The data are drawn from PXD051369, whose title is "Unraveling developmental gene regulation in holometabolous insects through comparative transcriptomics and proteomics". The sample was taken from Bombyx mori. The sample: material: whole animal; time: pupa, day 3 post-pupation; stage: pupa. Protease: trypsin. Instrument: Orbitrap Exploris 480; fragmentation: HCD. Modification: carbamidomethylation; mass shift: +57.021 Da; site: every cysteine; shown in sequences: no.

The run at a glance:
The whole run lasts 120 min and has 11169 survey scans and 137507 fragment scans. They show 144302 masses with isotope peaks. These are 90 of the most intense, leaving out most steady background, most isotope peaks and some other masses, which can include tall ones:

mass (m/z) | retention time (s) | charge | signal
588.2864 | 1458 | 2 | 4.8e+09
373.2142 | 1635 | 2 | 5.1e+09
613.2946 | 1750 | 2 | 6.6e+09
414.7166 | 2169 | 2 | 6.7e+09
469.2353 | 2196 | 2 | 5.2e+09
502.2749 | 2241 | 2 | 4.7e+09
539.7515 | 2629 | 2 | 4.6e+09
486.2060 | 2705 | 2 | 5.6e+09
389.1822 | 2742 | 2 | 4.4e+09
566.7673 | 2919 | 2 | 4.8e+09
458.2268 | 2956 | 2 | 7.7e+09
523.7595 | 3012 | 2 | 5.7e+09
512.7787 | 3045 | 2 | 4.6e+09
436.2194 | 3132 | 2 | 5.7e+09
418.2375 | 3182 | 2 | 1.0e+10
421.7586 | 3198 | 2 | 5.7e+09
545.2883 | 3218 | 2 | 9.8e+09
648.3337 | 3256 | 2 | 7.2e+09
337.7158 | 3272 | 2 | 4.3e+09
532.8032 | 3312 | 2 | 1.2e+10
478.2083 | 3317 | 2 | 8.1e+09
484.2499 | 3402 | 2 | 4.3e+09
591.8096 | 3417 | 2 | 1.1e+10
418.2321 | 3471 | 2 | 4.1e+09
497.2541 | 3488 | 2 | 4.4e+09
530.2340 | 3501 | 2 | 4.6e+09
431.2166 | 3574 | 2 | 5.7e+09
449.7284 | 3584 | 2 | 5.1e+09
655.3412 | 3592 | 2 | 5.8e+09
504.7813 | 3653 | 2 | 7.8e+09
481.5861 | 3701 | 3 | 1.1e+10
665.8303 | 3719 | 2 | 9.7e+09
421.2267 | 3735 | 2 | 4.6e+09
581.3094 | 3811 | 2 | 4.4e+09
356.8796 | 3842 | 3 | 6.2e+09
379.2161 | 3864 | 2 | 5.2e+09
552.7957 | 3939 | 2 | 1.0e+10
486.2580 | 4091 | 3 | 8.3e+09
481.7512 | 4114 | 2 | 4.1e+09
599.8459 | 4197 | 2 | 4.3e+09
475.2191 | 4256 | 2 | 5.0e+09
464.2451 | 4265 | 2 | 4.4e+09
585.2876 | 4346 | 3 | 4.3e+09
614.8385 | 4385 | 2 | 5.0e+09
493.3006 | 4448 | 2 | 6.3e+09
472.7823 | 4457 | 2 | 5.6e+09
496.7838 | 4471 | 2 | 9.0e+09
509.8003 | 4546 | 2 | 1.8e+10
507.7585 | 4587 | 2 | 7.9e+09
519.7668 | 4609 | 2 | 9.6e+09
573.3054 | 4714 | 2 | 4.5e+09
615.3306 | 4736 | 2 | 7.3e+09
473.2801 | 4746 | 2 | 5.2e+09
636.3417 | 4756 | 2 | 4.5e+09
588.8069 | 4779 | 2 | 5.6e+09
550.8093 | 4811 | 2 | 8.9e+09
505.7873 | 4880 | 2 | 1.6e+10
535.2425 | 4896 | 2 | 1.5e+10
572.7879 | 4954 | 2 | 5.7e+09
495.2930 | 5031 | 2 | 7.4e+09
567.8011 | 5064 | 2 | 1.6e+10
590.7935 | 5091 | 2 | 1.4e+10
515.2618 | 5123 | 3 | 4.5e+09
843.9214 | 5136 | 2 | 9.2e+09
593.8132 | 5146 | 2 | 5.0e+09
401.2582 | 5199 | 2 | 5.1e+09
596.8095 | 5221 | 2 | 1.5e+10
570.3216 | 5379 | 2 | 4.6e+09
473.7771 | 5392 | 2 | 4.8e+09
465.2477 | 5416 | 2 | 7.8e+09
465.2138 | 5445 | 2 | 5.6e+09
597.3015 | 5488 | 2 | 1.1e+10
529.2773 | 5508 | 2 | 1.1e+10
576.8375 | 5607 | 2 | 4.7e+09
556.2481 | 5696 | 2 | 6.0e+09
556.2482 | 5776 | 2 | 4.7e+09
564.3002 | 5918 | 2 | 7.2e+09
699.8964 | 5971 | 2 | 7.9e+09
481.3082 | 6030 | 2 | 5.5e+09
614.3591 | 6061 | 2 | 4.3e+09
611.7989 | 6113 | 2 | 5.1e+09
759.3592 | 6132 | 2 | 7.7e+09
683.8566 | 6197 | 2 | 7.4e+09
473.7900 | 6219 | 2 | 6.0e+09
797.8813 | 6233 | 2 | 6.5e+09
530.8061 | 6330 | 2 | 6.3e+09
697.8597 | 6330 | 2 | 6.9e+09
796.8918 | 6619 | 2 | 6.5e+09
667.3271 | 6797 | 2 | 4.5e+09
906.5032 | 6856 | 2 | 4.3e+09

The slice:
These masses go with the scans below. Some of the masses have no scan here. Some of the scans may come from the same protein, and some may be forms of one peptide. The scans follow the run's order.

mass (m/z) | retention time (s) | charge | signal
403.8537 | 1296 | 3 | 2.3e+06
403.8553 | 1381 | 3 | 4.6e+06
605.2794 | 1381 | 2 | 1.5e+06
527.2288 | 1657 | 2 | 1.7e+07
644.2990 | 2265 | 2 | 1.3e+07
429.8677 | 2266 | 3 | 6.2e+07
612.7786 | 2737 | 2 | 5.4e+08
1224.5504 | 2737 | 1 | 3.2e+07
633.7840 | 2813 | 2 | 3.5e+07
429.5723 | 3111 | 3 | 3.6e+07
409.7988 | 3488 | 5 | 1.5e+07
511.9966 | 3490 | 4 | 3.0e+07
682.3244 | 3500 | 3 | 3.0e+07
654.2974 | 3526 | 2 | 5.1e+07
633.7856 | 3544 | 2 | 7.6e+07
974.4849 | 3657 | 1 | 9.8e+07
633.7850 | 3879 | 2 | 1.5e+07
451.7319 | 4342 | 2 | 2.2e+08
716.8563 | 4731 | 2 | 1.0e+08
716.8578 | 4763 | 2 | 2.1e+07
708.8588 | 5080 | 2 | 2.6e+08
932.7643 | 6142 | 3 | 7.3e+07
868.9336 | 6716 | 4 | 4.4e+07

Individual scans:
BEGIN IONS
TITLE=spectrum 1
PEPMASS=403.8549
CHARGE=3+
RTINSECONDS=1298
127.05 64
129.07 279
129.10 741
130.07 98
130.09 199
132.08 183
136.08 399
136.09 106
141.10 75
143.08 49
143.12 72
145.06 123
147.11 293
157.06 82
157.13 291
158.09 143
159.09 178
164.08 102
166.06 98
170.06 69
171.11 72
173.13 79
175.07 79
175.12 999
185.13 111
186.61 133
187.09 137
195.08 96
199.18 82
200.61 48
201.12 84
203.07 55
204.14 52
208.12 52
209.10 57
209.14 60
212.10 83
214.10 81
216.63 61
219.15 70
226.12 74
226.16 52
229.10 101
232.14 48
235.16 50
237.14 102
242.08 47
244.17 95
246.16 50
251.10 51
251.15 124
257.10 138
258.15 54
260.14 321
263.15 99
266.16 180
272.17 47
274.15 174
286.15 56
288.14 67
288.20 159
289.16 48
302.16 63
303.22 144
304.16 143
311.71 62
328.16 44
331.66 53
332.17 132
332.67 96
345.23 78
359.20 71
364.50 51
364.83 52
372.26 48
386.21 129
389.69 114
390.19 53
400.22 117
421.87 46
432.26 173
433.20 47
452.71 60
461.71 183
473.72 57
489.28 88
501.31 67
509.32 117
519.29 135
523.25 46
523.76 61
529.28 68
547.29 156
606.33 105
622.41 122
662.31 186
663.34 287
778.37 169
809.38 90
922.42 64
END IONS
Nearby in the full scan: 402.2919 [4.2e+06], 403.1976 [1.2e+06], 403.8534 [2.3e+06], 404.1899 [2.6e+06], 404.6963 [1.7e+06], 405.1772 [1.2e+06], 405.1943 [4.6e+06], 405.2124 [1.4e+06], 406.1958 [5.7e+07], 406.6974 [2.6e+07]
Marked peaks: 175.12 [y1] | 303.22 [y2] | 432.26 [y3] | 216.63 [y3^2] | 519.29 [y4] | 606.33 [y5] | 663.34 [y6] | 332.17 [y6^2] | 778.37 [y7] | 389.69 [y7^2] | 433.20 [y8^2] | 922.42 [y9] | 461.71 [y9^2] | 288.14 [b2] | 158.09 [y1-17] | 208.12 [y3-17^2] | 452.71 [y9-18^2] | 260.14 [a2] | 159.09 [imm. W]
Rank 1: TWGSN(deam)GSSEKR, confident, 99%
Protein: 30K protein 14 (119628327, H9B447)

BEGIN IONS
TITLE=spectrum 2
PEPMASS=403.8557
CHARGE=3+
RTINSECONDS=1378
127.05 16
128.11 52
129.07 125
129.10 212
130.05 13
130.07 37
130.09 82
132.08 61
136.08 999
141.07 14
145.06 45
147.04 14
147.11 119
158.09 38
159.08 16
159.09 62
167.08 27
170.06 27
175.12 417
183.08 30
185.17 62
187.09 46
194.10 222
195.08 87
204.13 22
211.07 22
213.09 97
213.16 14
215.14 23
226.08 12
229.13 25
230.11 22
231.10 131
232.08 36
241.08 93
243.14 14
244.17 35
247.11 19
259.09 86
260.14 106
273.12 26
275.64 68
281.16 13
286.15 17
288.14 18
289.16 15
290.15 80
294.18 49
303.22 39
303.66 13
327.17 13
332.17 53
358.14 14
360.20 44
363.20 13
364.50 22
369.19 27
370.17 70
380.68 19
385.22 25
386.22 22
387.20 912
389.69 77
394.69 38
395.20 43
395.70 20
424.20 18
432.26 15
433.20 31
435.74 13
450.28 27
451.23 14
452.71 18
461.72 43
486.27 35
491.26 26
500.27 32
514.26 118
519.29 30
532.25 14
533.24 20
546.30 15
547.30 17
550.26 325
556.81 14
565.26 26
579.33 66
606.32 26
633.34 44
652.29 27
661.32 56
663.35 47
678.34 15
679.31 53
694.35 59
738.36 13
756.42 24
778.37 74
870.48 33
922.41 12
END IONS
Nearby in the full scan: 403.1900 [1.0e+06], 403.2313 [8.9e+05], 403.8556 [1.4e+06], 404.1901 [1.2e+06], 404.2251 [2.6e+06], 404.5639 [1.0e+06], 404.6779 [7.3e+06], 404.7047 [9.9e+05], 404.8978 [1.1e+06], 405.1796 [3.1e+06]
Same precursor as scan 1. Recurring here: scan 1's y5, y6, y6^2, y7, y7^2, y8^2, y9 and y9^2.
Marked peaks: 175.12 [y1] | 303.22 [y2] | 432.26 [y3] | 519.29 [y4] | 606.32 [y5] | 303.66 [y5^2] | 663.35 [y6] | 332.17 [y6^2] | 778.37 [y7] | 389.69 [y7^2] | 433.20 [y8^2] | 922.41 [y9] | 461.72 [y9^2] | 370.17 [y10^3] | 288.14 [b2] | 158.09 [y1-17] | 380.68 [y7-18^2] | 424.20 [y8-18^2] | 452.71 [y9-18^2] | 260.14 [a2] | 159.09 [imm. W]
Rank 1: TWGSN(deam)GSSEKR, confident, 99%
Protein: 30K protein 14 (119628327, H9B447)

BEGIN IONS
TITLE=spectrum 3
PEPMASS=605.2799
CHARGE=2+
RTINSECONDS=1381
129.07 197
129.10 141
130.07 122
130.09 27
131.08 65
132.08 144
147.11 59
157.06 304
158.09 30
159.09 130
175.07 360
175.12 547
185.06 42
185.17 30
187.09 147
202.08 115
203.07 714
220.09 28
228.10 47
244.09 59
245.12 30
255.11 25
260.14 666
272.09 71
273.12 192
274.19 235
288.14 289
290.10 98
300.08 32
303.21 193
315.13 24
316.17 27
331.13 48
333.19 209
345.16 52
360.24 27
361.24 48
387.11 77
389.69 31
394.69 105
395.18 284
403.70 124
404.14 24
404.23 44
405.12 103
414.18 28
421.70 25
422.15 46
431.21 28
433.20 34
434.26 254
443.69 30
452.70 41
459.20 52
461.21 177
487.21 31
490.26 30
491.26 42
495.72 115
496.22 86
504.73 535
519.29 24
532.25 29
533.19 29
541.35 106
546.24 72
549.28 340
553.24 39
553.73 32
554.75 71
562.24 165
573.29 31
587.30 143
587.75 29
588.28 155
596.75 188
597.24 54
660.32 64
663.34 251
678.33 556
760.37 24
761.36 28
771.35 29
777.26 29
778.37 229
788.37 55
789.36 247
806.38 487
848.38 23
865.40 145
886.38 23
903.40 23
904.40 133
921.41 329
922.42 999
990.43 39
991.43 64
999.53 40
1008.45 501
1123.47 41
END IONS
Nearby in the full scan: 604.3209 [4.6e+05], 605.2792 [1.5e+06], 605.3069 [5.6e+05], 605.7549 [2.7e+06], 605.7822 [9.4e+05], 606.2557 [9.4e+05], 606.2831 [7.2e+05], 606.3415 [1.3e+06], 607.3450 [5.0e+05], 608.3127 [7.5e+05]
Same neutral mass as scan 2, at another charge and at about the same time. Recurring here: scan 2's y1, y2, y4, y6, y7, y7^2, y8^2 and y9.
Marked peaks: 175.12 [y1] | 303.21 [y2] | 519.29 [y4] | 663.34 [y6] | 778.37 [y7] | 389.69 [y7^2] | 865.40 [y8] | 433.20 [y8^2] | 922.42 [y9] | 554.75 [y10^2] | 288.14 [b2] | 345.16 [b3] | 158.09 [y1-17] | 760.37 [y7-18] | 848.38 [y8-17] | 546.24 [y10-17^2] | 414.18 [b4-18] | 260.14 [a2] | 159.09 [imm. W]
Rank 1: TWGSN(deam)GSSEKR, confident, 99%
Protein: 30K protein 14 (119628327, H9B447)

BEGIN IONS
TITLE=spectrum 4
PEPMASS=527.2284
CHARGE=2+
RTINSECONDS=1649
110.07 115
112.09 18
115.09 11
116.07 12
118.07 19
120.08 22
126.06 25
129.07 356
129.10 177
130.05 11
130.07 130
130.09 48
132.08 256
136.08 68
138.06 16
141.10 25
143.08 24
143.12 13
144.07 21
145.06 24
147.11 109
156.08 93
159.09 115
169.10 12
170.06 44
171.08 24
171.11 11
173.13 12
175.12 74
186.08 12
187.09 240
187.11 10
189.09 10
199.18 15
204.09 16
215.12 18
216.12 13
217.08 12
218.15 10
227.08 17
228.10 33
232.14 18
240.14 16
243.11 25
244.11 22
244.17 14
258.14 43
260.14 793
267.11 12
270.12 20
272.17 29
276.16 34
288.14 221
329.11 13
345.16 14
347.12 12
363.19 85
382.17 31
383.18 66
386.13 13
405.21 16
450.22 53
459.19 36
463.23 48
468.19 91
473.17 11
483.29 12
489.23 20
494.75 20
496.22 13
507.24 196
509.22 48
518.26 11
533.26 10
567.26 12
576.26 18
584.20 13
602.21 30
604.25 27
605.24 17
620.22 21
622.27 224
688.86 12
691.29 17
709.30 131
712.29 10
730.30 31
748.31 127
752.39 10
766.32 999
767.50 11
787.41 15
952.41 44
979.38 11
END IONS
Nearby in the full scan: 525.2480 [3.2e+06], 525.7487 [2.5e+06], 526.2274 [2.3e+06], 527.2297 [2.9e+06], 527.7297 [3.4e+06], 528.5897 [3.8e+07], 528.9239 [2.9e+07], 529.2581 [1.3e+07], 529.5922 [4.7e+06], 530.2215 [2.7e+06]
Compared with scan 1, this peptide measures about 156.10 Da lighter. Shared peaks include scan 1's b2. Moved by the same mass: that scan's y2 to 147.11 (y1 here), y3 to 276.16 (y2 here), y4 to 363.19 (y3 here), y5 to 450.22 (y4 here), y6 to 507.24 (y5 here).
Marked peaks: 147.11 [y1] | 276.16 [y2] | 363.19 [y3] | 450.22 [y4] | 507.24 [y5] | 622.27 [y6] | 709.30 [y7] | 766.32 [y8] | 952.41 [y9] | 288.14 [b2] | 345.16 [b3] | 129.10 [y1-18] | 130.09 [y1-17] | 258.14 [y2-18] | 489.23 [y5-18] | 604.25 [y6-18] | 605.24 [y6-17] | 691.29 [y7-18] | 748.31 [y8-18] | 468.19 [y9-17^2] | 270.12 [b2-18] | 260.14 [a2] | 145.06 [internal-GS] | 189.09 [internal-SE-28] | 216.12 [internal-WG-28] | 217.08 [internal-SE] | 244.11 [internal-WG] | 347.12 [internal-SN(deam)GS] | 159.09 [imm. W]
Rank 1: TWGSN(deam)GSSEK, confident, 99%
Protein: 30K protein 14 (119628327, H9B447)

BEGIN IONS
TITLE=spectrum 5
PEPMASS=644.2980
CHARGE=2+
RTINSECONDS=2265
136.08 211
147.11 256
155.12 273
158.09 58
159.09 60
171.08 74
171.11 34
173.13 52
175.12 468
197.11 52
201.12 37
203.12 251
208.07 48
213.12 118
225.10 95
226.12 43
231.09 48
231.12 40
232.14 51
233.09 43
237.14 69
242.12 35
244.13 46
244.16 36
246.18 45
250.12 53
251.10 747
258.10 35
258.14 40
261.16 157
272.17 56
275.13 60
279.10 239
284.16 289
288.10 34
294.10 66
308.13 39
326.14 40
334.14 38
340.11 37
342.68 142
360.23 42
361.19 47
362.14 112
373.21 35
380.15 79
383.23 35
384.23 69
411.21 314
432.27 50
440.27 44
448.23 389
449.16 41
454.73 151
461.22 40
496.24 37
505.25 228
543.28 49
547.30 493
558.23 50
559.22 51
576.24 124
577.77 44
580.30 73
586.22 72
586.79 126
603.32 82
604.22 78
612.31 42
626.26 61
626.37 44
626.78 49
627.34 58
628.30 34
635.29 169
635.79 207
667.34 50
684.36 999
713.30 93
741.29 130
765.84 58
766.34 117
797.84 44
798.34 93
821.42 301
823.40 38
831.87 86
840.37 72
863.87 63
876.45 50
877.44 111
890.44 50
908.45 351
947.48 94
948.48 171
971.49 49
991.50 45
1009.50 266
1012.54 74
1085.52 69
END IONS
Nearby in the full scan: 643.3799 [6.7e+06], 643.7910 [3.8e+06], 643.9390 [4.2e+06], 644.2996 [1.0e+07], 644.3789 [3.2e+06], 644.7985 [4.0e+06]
Marked peaks: 175.12 [y1] | 448.23 [y3] | 547.30 [y4] | 684.36 [y5] | 342.68 [y5^2] | 821.42 [y6] | 411.21 [y6^2] | 908.45 [y7] | 454.73 [y7^2] | 1009.50 [y8] | 505.25 [y8^2] | 586.79 [y9^2] | 279.10 [b2] | 380.15 [b3] | 741.29 [b6] | 840.37 [b7] | 158.09 [y1-17] | 890.44 [y7-18] | 496.24 [y8-18^2] | 362.14 [b3-18] | 586.22 [b5-18] | 251.10 [a2] | 713.30 [a6] | 635.29 [p-18^2] | 635.79 [p-17^2] | 197.11 [internal-SH-28] | 225.10 [internal-SH] | 237.14 [internal-HV] | 275.13 [internal-HH] | 308.13 [internal-TSH-18] | 326.14 [internal-TSH] | 461.22 [internal-SHHV] | 136.08 [imm. Y] | 159.09 [imm. W]
Rank 1: DYTSHHVSWR, confident, 99%
Protein: 30K protein 14 (119628327, H9B447)

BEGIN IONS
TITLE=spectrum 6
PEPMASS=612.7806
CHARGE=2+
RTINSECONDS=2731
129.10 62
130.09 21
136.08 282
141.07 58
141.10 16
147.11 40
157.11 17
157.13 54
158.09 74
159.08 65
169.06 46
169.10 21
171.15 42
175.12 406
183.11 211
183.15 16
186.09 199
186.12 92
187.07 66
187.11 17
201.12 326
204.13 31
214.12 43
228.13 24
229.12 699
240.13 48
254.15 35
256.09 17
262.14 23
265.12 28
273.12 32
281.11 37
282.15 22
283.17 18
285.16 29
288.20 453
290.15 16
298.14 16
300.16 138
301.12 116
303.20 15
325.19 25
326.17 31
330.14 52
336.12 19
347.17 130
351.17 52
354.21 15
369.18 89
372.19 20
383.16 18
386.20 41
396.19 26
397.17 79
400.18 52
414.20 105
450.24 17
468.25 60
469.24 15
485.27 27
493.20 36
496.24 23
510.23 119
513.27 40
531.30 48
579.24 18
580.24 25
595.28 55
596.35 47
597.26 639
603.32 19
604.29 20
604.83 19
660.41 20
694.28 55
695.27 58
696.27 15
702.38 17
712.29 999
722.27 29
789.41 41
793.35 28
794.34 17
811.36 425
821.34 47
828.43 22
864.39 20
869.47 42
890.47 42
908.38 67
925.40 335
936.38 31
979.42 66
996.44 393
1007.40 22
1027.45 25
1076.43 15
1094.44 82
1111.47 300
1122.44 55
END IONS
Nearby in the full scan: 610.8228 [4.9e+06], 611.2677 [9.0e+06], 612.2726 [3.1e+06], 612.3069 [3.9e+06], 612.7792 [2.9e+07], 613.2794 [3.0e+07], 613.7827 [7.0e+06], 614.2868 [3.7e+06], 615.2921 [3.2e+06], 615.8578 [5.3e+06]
Marked peaks: 175.12 [y1] | 290.15 [y2] | 347.17 [y3] | 510.23 [y4] | 597.26 [y5] | 712.29 [y6] | 811.36 [y7] | 925.40 [y8] | 996.44 [y9] | 1111.47 [y10] | 229.12 [b2] | 300.16 [b3] | 414.20 [b4] | 513.27 [b5] | 157.11 [y1-18] | 158.09 [y1-17] | 273.12 [y2-17] | 330.14 [y3-17] | 493.20 [y4-17] | 580.24 [y5-17] | 694.28 [y6-18] | 695.27 [y6-17] | 793.35 [y7-18] | 908.38 [y8-17] | 979.42 [y9-17] | 1094.44 [y10-17] | 282.15 [b3-18] | 396.19 [b4-18] | 397.17 [b4-17] | 496.24 [b5-17] | 201.12 [a2] | 386.20 [a4] | 485.27 [a5] | 159.08 [internal-DA-28] | 186.09 [internal-AN] | 186.12 [internal-NV-28] | 187.07 [internal-DA] | 214.12 [internal-NV] | 285.16 [internal-ANV] | 301.12 [internal-DAN] | 336.12 [internal-YGD] | 400.18 [internal-DANV] | 136.08 [imm. Y]
Rank 1: LDANVDSYGDR, confident, 99%
Protein: 30K protein 14 (119628327, H9B447)

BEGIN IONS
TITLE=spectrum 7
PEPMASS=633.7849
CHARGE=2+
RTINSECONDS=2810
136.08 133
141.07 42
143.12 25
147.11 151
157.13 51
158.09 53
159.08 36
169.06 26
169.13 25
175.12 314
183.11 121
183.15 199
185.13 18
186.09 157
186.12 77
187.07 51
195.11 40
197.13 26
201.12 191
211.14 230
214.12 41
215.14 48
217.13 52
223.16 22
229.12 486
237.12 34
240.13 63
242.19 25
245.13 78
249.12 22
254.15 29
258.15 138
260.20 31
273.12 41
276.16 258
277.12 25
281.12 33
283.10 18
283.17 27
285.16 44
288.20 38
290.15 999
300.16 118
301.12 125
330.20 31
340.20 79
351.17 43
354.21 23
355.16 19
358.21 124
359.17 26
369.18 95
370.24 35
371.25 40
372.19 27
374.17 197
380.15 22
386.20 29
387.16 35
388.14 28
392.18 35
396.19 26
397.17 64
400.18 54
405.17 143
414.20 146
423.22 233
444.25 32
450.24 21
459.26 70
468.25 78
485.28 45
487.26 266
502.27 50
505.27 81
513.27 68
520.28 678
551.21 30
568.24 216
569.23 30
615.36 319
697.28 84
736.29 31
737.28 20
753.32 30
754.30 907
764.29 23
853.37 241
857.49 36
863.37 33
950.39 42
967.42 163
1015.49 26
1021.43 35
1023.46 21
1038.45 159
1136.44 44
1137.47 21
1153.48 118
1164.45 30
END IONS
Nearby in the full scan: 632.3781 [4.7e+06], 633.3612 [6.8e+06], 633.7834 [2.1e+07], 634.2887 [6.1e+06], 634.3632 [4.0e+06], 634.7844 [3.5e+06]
Marked peaks: 175.12 [y1] | 290.15 [y2] | 405.17 [y3] | 568.24 [y4] | 697.28 [y5] | 754.30 [y6] | 853.37 [y7] | 967.42 [y8] | 1038.45 [y9] | 1153.48 [y10] | 229.12 [b2] | 300.16 [b3] | 414.20 [b4] | 513.27 [b5] | 158.09 [y1-17] | 273.12 [y2-17] | 551.21 [y4-17] | 736.29 [y6-18] | 737.28 [y6-17] | 950.39 [y8-17] | 1021.43 [y9-17] | 396.19 [b4-18] | 397.17 [b4-17] | 201.12 [a2] | 386.20 [a4] | 485.28 [a5] | 159.08 [internal-DA-28] | 186.09 [internal-AN] | 186.12 [internal-NV-28] | 187.07 [internal-DA] | 214.12 [internal-NV] | 285.16 [internal-ANV] | 301.12 [internal-DAN] | 400.18 [internal-DANV] | 136.08 [imm. Y]
Rank 1: LDANVGEYN(deam)DR, confident, 99%
Protein: 30K protein 14 (119628327, H9B447)

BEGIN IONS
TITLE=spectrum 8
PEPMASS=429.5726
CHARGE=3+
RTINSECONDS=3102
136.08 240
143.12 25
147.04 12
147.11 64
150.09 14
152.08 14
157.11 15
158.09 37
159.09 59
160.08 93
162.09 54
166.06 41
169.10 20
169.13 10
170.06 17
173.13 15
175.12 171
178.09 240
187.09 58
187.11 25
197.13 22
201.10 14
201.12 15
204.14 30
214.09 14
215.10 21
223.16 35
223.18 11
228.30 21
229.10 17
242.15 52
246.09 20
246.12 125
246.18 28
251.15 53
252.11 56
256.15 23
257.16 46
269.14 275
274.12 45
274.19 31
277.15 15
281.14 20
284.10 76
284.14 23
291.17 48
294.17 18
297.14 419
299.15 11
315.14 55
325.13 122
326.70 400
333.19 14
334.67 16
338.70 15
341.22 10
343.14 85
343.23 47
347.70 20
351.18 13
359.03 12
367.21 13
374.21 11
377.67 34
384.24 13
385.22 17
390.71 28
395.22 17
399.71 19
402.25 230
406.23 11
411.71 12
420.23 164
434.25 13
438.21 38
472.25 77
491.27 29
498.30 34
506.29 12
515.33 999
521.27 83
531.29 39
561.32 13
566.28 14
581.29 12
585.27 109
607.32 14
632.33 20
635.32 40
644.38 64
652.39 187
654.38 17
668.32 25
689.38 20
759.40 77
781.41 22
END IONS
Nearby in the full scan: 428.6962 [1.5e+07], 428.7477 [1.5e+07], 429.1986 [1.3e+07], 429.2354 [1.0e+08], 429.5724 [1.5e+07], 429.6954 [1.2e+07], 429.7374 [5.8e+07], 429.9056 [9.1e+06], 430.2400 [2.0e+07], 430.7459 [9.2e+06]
Marked peaks: 147.11 [y1] | 246.18 [y2] | 343.23 [y3] | 506.29 [y4] | 294.17 [b2] | 395.22 [b3] | 581.29 [b4] | 668.32 [b5] | 334.67 [b5^2] | 781.41 [b6] | 521.27 [b8^2] | 689.38 [y6-17] | 136.08 [imm. Y] | 159.09 [imm. W]
Rank 1: RHTWSLYPVK, probable, 90%
Protein: 30K protein 14 (119628327, H9B447)

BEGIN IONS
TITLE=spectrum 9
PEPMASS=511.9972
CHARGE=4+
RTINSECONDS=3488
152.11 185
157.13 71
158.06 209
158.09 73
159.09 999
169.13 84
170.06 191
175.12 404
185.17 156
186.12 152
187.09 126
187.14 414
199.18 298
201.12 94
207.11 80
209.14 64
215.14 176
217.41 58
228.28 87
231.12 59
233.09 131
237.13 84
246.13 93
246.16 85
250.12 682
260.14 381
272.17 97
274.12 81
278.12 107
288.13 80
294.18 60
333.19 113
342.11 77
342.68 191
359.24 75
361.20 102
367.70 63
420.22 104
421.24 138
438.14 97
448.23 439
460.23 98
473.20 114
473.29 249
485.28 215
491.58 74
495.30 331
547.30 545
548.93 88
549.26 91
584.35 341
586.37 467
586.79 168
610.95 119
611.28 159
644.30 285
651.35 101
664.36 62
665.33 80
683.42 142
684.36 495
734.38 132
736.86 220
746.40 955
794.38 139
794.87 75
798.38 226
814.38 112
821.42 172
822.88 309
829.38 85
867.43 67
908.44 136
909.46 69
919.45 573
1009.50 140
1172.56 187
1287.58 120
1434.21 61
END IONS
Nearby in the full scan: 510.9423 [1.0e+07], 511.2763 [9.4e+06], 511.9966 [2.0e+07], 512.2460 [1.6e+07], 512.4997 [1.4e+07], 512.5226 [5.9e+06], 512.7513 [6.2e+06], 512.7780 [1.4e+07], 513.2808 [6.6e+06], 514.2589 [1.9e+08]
Compared with scan 5, this peptide measures about 757.38 Da heavier. The peaks in common include scan 5's y3, y4, y5, y5^2, y6, y7, y8 and y9^2.
Marked peaks: 175.12 [y1] | 361.20 [y2] | 448.23 [y3] | 547.30 [y4] | 684.36 [y5] | 342.68 [y5^2] | 821.42 [y6] | 908.44 [y7] | 1009.50 [y8] | 1172.56 [y9] | 586.79 [y9^2] | 1287.58 [y10] | 644.30 [y10^2] | 736.86 [y12^2] | 491.58 [y12^3] | 794.38 [y13^2] | 822.88 [y14^2] | 548.93 [y14^3] | 610.95 [y15^3] | 215.14 [b2] | 158.09 [y1-17] | 814.38 [y14-17^2] | 187.14 [a2] | 186.12 [internal-GK] | 209.14 [internal-HV-28] | 237.13 [internal-HV] | 246.13 [internal-SW-28] | 260.14 [internal-TW-28] | 274.12 [internal-SW] | 288.13 [internal-TW] | 159.09 [imm. W] | 611.28 [y15^3+i]
Rank 1: LTWGDGKDYTSHHVSWR, confident, 99%
Protein: 30K protein 14 (119628327, H9B447)

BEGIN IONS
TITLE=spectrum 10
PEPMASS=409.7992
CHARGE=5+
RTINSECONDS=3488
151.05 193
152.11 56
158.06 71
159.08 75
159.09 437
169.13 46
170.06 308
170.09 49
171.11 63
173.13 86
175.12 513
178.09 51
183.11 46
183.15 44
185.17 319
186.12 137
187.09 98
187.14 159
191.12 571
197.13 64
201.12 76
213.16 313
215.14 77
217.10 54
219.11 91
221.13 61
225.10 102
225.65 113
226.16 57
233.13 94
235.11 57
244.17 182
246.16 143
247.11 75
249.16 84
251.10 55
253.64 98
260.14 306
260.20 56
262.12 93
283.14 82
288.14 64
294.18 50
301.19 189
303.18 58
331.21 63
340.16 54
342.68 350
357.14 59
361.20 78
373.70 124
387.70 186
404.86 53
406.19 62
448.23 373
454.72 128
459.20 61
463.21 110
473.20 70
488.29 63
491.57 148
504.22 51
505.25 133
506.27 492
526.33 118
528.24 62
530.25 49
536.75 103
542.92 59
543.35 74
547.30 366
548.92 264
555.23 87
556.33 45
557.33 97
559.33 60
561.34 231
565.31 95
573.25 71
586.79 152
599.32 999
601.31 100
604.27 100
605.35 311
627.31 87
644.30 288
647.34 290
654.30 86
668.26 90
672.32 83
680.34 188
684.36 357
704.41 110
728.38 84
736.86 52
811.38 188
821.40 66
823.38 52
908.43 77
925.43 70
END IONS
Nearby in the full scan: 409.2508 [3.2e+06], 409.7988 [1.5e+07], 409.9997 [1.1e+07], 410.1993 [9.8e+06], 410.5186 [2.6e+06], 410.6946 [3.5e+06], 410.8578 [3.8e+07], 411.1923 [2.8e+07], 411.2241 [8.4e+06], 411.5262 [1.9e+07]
The same neutral mass as scan 9, in a different charge state and at about the same time. Recurring here: scan 9's y4, y5, y5^2, y9^2, y10^2, y12^2, y12^3 and y14^3.
Marked peaks: 175.12 [y1] | 361.20 [y2] | 448.23 [y3] | 547.30 [y4] | 684.36 [y5] | 342.68 [y5^2] | 505.25 [y8^2] | 586.79 [y9^2] | 644.30 [y10^2] | 736.86 [y12^2] | 491.57 [y12^3] | 548.92 [y14^3] | 215.14 [b2] | 197.13 [b2-18] | 604.27 [b11-17^2] | 187.14 [a2] | 159.09 [imm. W]
Rank 1: LTWGDGKDYTSHHVSWR, confident, 99%
Protein: 30K protein 14 (119628327, H9B447)

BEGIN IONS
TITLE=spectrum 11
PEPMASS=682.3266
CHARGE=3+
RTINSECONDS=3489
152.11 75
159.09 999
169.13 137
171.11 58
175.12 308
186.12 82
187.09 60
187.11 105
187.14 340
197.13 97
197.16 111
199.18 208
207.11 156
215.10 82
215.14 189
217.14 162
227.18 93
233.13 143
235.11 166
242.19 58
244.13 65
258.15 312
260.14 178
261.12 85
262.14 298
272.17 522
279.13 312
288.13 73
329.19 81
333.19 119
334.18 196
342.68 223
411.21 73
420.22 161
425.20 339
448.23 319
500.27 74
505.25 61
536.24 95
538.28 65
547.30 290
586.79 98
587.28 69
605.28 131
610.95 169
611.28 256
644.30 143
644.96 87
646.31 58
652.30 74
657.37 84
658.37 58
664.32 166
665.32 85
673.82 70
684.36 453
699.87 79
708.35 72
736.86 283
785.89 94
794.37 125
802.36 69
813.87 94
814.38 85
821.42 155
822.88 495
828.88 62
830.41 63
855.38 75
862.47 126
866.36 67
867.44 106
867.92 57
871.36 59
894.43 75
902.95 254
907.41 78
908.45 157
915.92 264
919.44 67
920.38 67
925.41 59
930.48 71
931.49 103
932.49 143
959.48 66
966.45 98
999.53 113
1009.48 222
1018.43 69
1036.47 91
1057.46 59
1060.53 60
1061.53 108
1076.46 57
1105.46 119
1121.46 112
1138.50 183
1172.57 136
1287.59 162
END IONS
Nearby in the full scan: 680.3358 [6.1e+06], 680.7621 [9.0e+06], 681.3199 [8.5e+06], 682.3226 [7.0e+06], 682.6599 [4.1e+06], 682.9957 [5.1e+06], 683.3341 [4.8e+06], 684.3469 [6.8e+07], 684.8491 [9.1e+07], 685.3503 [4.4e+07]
The same neutral mass as scan 10, in a different charge state and at about the same time. Recurring here: that scan's y3, y4, y5, y5^2, y8^2, y9^2, y10^2 and y12^2.
Marked peaks: 175.12 [y1] | 448.23 [y3] | 547.30 [y4] | 684.36 [y5] | 342.68 [y5^2] | 821.42 [y6] | 411.21 [y6^2] | 908.45 [y7] | 505.25 [y8^2] | 1172.57 [y9] | 586.79 [y9^2] | 1287.59 [y10] | 644.30 [y10^2] | 708.35 [y11^2] | 736.86 [y12^2] | 794.37 [y13^2] | 822.88 [y14^2] | 915.92 [y15^2] | 610.95 [y15^3] | 966.45 [y16^2] | 215.14 [b2] | 1036.47 [b9] | 813.87 [y14-18^2] | 907.41 [y15-17^2] | 197.13 [b2-18] | 187.14 [a2] | 186.12 [internal-GK] | 187.11 [internal-VS] | 244.13 [internal-KD] | 159.09 [imm. W] | 611.28 [y15^3+i]
Rank 1: LTWGDGKDYTSHHVSWR, confident, 99%
Protein: 30K protein 14 (119628327, H9B447)

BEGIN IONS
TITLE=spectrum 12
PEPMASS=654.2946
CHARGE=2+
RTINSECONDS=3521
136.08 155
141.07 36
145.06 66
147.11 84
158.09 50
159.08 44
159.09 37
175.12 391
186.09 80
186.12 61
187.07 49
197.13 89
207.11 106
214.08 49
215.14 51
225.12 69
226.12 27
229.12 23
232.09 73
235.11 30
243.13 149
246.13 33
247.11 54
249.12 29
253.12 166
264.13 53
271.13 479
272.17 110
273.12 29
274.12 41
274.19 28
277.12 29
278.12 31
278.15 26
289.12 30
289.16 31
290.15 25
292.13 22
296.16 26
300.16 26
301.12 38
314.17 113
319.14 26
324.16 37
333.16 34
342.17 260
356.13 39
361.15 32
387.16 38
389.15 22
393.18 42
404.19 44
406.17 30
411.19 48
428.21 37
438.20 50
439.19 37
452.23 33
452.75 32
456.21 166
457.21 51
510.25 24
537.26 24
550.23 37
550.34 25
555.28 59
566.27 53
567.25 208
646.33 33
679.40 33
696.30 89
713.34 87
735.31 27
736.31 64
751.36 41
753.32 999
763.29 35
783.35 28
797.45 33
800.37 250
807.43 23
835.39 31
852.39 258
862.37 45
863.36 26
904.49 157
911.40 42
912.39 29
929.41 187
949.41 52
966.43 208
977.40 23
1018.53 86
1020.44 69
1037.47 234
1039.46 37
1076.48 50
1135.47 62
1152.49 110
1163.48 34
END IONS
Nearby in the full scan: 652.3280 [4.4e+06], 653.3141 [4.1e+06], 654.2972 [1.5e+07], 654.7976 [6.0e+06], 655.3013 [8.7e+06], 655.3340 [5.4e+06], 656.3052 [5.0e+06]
Marked peaks: 175.12 [y1] | 290.15 [y2] | 404.19 [y3] | 567.25 [y4] | 696.30 [y5] | 753.32 [y6] | 852.39 [y7] | 966.43 [y8] | 1037.47 [y9] | 1152.49 [y10] | 271.13 [b2] | 342.17 [b3] | 456.21 [b4] | 555.28 [b5] | 158.09 [y1-17] | 273.12 [y2-17] | 387.16 [y3-17] | 550.23 [y4-17] | 735.31 [y6-18] | 949.41 [y8-17] | 1020.44 [y9-17] | 1135.47 [y10-17] | 253.12 [b2-18] | 324.16 [b3-18] | 438.20 [b4-18] | 439.19 [b4-17] | 537.26 [b5-18] | 243.13 [a2] | 314.17 [a3] | 428.21 [a4] | 159.08 [internal-DA-28] | 186.09 [internal-AN] | 187.07 [internal-DA] | 278.12 [internal-YN] | 301.12 [internal-DAN] | 136.08 [imm. Y]
Rank 1: (ac)-LDANVGEYNDR, likely, 80%
Protein: 30K protein 14 (119628327, H9B447), if the peptide is right

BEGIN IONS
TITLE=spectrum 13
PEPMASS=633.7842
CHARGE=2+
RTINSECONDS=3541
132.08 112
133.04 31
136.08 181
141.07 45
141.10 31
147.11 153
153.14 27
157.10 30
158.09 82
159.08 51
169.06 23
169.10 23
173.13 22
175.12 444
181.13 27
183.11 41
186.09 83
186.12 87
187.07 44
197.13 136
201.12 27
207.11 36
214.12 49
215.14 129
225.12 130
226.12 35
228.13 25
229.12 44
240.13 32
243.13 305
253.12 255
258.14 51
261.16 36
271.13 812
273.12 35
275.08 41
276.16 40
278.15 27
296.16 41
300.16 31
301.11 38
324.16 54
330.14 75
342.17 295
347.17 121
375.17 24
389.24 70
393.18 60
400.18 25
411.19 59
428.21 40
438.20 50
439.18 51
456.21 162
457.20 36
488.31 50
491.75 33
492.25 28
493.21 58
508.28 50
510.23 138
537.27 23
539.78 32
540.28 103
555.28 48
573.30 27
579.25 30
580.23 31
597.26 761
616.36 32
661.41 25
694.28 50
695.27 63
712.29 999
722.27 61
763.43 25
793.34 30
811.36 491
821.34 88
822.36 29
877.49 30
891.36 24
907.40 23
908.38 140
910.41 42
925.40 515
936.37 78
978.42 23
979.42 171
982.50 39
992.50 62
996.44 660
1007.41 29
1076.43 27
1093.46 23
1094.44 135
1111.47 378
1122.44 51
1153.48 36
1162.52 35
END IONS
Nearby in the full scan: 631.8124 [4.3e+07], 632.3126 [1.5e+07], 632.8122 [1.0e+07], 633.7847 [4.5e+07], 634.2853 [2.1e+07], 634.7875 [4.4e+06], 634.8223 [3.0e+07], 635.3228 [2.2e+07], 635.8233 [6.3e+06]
Against scan 6, this peptide measures about 42.01 Da heavier. The peaks in common include that scan's y3, y4, y5, y6, y7, y8, y9 and y10. Moved by the same mass: scan 6's b2 to 271.13, b3 to 342.17, b4 to 456.21, b5 to 555.28.
Marked peaks: 175.12 [y1] | 347.17 [y3] | 510.23 [y4] | 597.26 [y5] | 712.29 [y6] | 811.36 [y7] | 925.40 [y8] | 996.44 [y9] | 1111.47 [y10] | 271.13 [b2] | 342.17 [b3] | 456.21 [b4] | 555.28 [b5] | 158.09 [y1-17] | 273.12 [y2-17] | 330.14 [y3-17] | 493.21 [y4-17] | 579.25 [y5-18] | 580.23 [y5-17] | 694.28 [y6-18] | 695.27 [y6-17] | 907.40 [y8-18] | 908.38 [y8-17] | 978.42 [y9-18] | 979.42 [y9-17] | 1093.46 [y10-18] | 1094.44 [y10-17] | 253.12 [b2-18] | 324.16 [b3-18] | 438.20 [b4-18] | 439.18 [b4-17] | 537.27 [b5-18] | 243.13 [a2] | 428.21 [a4] | 159.08 [internal-DA-28] | 186.09 [internal-AN] | 186.12 [internal-NV-28] | 187.07 [internal-DA] | 214.12 [internal-NV] | 301.11 [internal-DAN] | 400.18 [internal-DANV] | 136.08 [imm. Y]
Rank 1: (ac)-LDANVDSYGDR, likely, 75%
Protein: 30K protein 14 (119628327, H9B447), if the peptide is right

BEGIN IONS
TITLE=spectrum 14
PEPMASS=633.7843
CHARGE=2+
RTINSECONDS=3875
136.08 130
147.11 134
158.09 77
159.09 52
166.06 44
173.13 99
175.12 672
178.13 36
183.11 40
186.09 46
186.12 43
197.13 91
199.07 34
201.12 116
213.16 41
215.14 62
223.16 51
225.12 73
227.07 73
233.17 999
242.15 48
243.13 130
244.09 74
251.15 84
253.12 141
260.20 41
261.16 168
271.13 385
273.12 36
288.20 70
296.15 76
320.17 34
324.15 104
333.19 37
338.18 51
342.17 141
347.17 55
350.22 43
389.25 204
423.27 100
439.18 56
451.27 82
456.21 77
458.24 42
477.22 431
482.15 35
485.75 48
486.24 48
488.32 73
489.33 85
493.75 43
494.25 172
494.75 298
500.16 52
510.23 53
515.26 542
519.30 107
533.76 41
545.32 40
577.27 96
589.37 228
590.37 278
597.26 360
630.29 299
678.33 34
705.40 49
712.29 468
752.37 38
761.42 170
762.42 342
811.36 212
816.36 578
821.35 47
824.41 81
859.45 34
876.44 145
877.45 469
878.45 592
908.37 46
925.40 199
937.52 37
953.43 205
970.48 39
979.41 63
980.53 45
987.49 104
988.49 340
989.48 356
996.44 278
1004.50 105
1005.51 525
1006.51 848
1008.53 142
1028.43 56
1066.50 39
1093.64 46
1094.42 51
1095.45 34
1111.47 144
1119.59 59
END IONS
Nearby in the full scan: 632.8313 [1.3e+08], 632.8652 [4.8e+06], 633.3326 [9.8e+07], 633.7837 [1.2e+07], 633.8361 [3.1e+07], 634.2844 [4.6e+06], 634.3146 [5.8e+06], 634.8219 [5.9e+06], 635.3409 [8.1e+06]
Compared with scan 6, this peptide measures about 42.01 Da heavier. The peaks in common include that scan's y3, y4, y5, y6, y7, y8, y9 and y10. Moved by the same mass: scan 6's b2 to 271.13, b3 to 342.17, b4 to 456.21.
Marked peaks: 175.12 [y1] | 347.17 [y3] | 510.23 [y4] | 597.26 [y5] | 712.29 [y6] | 811.36 [y7] | 925.40 [y8] | 996.44 [y9] | 1111.47 [y10] | 271.13 [b2] | 342.17 [b3] | 456.21 [b4] | 158.09 [y1-17] | 273.12 [y2-17] | 979.41 [y9-17] | 253.12 [b2-18] | 243.13 [a2] | 136.08 [imm. Y]
Rank 1: (ac)-LDANVDSYGDR, probable, 85%
Protein: 30K protein 14 (119628327, H9B447)

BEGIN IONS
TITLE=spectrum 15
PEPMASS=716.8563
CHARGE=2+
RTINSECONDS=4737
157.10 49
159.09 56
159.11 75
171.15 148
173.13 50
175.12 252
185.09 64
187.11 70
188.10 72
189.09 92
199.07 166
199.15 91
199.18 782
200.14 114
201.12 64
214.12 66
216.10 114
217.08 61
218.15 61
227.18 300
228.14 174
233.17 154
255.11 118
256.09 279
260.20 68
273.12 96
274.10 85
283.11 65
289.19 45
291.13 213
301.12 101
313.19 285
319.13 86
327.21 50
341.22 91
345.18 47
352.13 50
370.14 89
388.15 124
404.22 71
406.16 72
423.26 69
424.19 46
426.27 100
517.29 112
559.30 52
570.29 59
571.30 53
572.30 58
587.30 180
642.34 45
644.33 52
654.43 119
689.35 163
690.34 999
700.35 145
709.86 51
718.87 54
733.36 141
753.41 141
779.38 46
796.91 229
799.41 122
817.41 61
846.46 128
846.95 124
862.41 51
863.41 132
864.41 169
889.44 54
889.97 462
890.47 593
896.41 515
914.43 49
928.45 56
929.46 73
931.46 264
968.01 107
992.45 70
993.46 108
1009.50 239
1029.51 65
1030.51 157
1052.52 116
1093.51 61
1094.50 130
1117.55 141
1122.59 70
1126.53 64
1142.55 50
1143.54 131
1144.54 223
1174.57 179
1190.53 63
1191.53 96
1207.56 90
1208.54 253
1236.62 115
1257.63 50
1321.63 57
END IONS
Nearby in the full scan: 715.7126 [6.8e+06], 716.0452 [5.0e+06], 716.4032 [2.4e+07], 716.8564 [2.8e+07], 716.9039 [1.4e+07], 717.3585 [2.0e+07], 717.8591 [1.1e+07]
Marked peaks: 260.20 [y2] | 423.26 [y3] | 570.29 [y4] | 862.41 [y6] | 227.18 [b2] | 341.22 [b3] | 571.30 [b5] | 863.41 [b7] | 1142.55 [y9-64] | 992.45 [b8-18] | 199.18 [a2]
Rank 1: ILNTEYEM(ox)YLK, probable, 90%
Protein: 30K protein 14 (119628327, H9B447)

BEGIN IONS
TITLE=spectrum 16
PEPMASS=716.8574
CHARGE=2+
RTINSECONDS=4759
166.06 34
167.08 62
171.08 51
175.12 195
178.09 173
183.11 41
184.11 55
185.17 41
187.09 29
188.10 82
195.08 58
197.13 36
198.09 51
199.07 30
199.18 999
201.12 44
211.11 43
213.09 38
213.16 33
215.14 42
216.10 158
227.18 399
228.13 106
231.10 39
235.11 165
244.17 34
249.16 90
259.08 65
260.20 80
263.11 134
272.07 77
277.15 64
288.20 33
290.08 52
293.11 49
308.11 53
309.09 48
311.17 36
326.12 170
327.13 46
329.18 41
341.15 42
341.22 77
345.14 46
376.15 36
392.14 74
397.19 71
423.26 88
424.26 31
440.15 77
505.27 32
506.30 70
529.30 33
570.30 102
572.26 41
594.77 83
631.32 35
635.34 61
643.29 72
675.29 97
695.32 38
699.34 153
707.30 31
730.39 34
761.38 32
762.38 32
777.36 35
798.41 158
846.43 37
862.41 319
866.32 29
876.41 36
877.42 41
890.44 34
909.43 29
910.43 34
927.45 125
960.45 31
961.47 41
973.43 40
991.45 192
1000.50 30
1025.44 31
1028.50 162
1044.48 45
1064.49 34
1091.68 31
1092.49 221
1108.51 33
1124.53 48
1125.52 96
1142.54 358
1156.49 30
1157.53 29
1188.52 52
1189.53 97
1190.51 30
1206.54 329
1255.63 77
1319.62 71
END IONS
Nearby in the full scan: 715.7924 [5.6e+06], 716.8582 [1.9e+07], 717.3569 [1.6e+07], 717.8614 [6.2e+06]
Same precursor as scan 15 and at about the same time. Shared peaks include that scan's b2, b3, y2, y3, y4 and y6.
Marked peaks: 260.20 [y2] | 423.26 [y3] | 570.30 [y4] | 699.34 [y5] | 862.41 [y6] | 991.45 [y7] | 1092.49 [y8] | 1206.54 [y9] | 1319.62 [y10] | 227.18 [b2] | 341.22 [b3] | 506.30 [y4-64] | 635.34 [y5-64] | 798.41 [y6-64] | 927.45 [y7-64] | 973.43 [y7-18] | 1028.50 [y8-64] | 1142.54 [y9-64] | 1188.52 [y9-18] | 1189.53 [y9-17] | 594.77 [y9-18^2] | 1255.63 [y10-64] | 424.26 [b4-18] | 1156.49 [b9-17] | 199.18 [a2] | 327.13 [internal-NTE-18] | 329.18 [internal-LNT] | 345.14 [internal-NTE] | 440.15 [internal-YEM(ox)]
Rank 1: ILNTEYEM(ox)YLK, confident, 99%
Protein: 30K protein 14 (119628327, H9B447)

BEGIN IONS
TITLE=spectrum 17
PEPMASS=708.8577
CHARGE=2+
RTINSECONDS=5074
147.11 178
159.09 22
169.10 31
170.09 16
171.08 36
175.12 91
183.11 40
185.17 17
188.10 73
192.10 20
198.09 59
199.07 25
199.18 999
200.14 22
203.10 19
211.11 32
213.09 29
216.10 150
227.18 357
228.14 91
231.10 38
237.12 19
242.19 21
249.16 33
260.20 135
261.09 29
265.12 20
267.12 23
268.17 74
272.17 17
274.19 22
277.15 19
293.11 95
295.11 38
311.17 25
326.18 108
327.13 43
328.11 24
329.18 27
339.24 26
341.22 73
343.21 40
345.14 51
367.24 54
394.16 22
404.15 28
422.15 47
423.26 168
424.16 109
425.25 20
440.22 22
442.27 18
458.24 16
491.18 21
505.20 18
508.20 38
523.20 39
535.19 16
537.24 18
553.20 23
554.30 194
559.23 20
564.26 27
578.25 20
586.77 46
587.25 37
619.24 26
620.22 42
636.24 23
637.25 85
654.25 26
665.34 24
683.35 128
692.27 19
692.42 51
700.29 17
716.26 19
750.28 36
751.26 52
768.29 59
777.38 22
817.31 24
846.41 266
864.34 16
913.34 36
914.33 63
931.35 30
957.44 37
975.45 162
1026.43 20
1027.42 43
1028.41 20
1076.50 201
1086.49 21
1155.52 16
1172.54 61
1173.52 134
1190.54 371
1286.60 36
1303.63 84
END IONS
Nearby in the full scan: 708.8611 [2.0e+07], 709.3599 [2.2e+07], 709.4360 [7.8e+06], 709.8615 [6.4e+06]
Against scan 15, this peptide measures about 16.00 Da lighter. The peaks in common include that scan's b2, b3, y2 and y3. Moved by the same mass: scan 15's y4 to 554.30, y6 to 846.41.
Marked peaks: 147.11 [y1] | 260.20 [y2] | 423.26 [y3] | 554.30 [y4] | 683.35 [y5] | 846.41 [y6] | 975.45 [y7] | 1076.50 [y8] | 1190.54 [y9] | 1303.63 [y10] | 227.18 [b2] | 341.22 [b3] | 442.27 [b4] | 242.19 [y2-18] | 665.34 [y5-18] | 957.44 [y7-18] | 1172.54 [y9-18] | 1173.52 [y9-17] | 586.77 [y9-18^2] | 1286.60 [y10-17] | 199.18 [a2] | 188.10 [internal-NT-28] | 198.09 [internal-NT-18] | 200.14 [internal-LN-28] | 203.10 [internal-TE-28] | 213.09 [internal-TE-18] | 216.10 [internal-NT] | 228.14 [internal-LN] | 231.10 [internal-TE] | 261.09 [internal-EM] | 265.12 [internal-EY-28] | 267.12 [internal-MY-28] | 293.11 [internal-EY] | 295.11 [internal-MY] | 311.17 [internal-LNT-18] | 327.13 [internal-NTE-18] | 329.18 [internal-LNT] | 345.14 [internal-NTE] | 394.16 [internal-TEY] | 404.15 [internal-EYE-18] | 422.15 [internal-EYE] | 424.16 [internal-YEM] | 508.20 [internal-NTEY] | 523.20 [internal-TEYE] | 537.24 [internal-EMYL] | 553.20 [internal-EYEM]
Rank 1: ILNTEYEMYLK, confident, 99%
Protein: 30K protein 14 (119628327, H9B447)

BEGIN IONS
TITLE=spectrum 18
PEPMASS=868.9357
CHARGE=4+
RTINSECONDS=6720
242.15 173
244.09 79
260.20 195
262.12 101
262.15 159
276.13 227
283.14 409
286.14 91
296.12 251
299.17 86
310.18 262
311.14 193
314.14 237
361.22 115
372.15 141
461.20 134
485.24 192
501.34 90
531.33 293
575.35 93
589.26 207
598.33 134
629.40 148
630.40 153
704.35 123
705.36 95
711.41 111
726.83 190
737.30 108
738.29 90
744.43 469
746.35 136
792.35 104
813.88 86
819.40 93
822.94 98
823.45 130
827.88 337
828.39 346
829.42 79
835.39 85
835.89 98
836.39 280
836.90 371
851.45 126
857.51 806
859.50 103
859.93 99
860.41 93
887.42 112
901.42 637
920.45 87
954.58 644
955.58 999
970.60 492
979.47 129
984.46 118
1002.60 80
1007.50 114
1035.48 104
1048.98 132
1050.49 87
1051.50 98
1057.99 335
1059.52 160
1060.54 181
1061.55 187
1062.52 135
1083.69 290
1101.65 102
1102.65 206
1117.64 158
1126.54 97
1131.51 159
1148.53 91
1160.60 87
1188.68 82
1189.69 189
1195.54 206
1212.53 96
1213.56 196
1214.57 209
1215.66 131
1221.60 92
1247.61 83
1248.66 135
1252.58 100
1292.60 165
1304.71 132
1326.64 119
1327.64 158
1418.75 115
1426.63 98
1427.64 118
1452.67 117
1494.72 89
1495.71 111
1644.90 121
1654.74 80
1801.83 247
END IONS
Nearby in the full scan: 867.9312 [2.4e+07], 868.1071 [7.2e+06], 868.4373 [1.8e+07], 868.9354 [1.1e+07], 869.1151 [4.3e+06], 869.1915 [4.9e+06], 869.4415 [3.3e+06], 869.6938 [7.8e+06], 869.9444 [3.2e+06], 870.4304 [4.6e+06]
Marked peaks: 260.20 [y2] | 501.34 [y4] | 629.40 [y5] | 744.43 [y6] | 857.51 [y7] | 970.60 [y8] | 1083.69 [y9] | 792.35 [b6] | 920.45 [b7] | 1035.48 [b8] | 1148.53 [b9] | 1247.61 [b10] | 746.35 [b12^2] | 1654.74 [b13] | 827.88 [b13^2] | 1801.83 [b14] | 901.42 [b14^2] | 1057.99 [b17^2] | 1131.51 [b18^2] | 1195.54 [b19^2] | 984.46 [b16-18^2] | 1048.98 [b17-18^2] | 296.12 [internal-PSE-18] | 314.14 [internal-PSE] | 372.15 [internal-DQQ] | 461.20 [internal-FPSE] | 485.24 [internal-LDQQ] | 589.26 [internal-PSEFQ]
Rank 1: LW(diox)HEGHKDIVEDYFPSEFQLILDQQIIK, likely, 80%
Protein: 30K protein 14 (119628327, H9B447), if the peptide is right

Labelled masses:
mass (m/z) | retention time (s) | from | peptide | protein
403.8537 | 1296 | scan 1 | TWGSN(deam)GSSEKR | 30K protein 14 (H9B447)
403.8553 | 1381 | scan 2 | TWGSN(deam)GSSEKR | 30K protein 14 (H9B447)
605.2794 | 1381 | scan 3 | TWGSN(deam)GSSEKR | 30K protein 14 (H9B447)
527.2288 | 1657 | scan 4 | TWGSN(deam)GSSEK | 30K protein 14 (H9B447)
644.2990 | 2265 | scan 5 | DYTSHHVSWR | 30K protein 14 (H9B447)
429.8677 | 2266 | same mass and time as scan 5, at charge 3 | DYTSHHVSWR | 30K protein 14 (H9B447)
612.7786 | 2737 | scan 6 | LDANVDSYGDR | 30K protein 14 (H9B447)
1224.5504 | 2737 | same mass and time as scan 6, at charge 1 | LDANVDSYGDR | 30K protein 14 (H9B447)
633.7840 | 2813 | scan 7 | LDANVGEYN(deam)DR | 30K protein 14 (H9B447)
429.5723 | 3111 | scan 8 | RHTWSLYPVK | 30K protein 14 (H9B447)
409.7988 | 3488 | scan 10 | LTWGDGKDYTSHHVSWR | 30K protein 14 (H9B447)
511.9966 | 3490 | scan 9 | LTWGDGKDYTSHHVSWR | 30K protein 14 (H9B447)
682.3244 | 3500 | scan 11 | LTWGDGKDYTSHHVSWR | 30K protein 14 (H9B447)
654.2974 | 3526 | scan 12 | (ac)-LDANVGEYNDR (uncertain) | 30K protein 14 (H9B447), if the peptide is right
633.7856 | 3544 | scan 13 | (ac)-LDANVDSYGDR (uncertain) | 30K protein 14 (H9B447), if the peptide is right
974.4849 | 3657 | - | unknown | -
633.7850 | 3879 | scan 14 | (ac)-LDANVDSYGDR | 30K protein 14 (H9B447)
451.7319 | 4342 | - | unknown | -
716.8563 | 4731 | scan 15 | ILNTEYEM(ox)YLK | 30K protein 14 (H9B447)
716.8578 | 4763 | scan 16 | ILNTEYEM(ox)YLK | 30K protein 14 (H9B447)
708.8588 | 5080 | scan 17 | ILNTEYEMYLK | 30K protein 14 (H9B447)
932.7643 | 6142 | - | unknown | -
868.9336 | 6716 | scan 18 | LW(diox)HEGHKDIVEDYFPSEFQLILDQQIIK (uncertain) | 30K protein 14 (H9B447), if the peptide is right

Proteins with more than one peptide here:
- Scans 1, 2, 3, 4, 5, 6, 7, 8, 9, 10, 11, 14, 15, 16 and 17: 8 peptides of 30K protein 14 (119628327, H9B447). These scans cover residues 299-326, 340-350, 363-382 and 402-412 of its 436 residues. Scans 12, 13 and 18 may belong here too.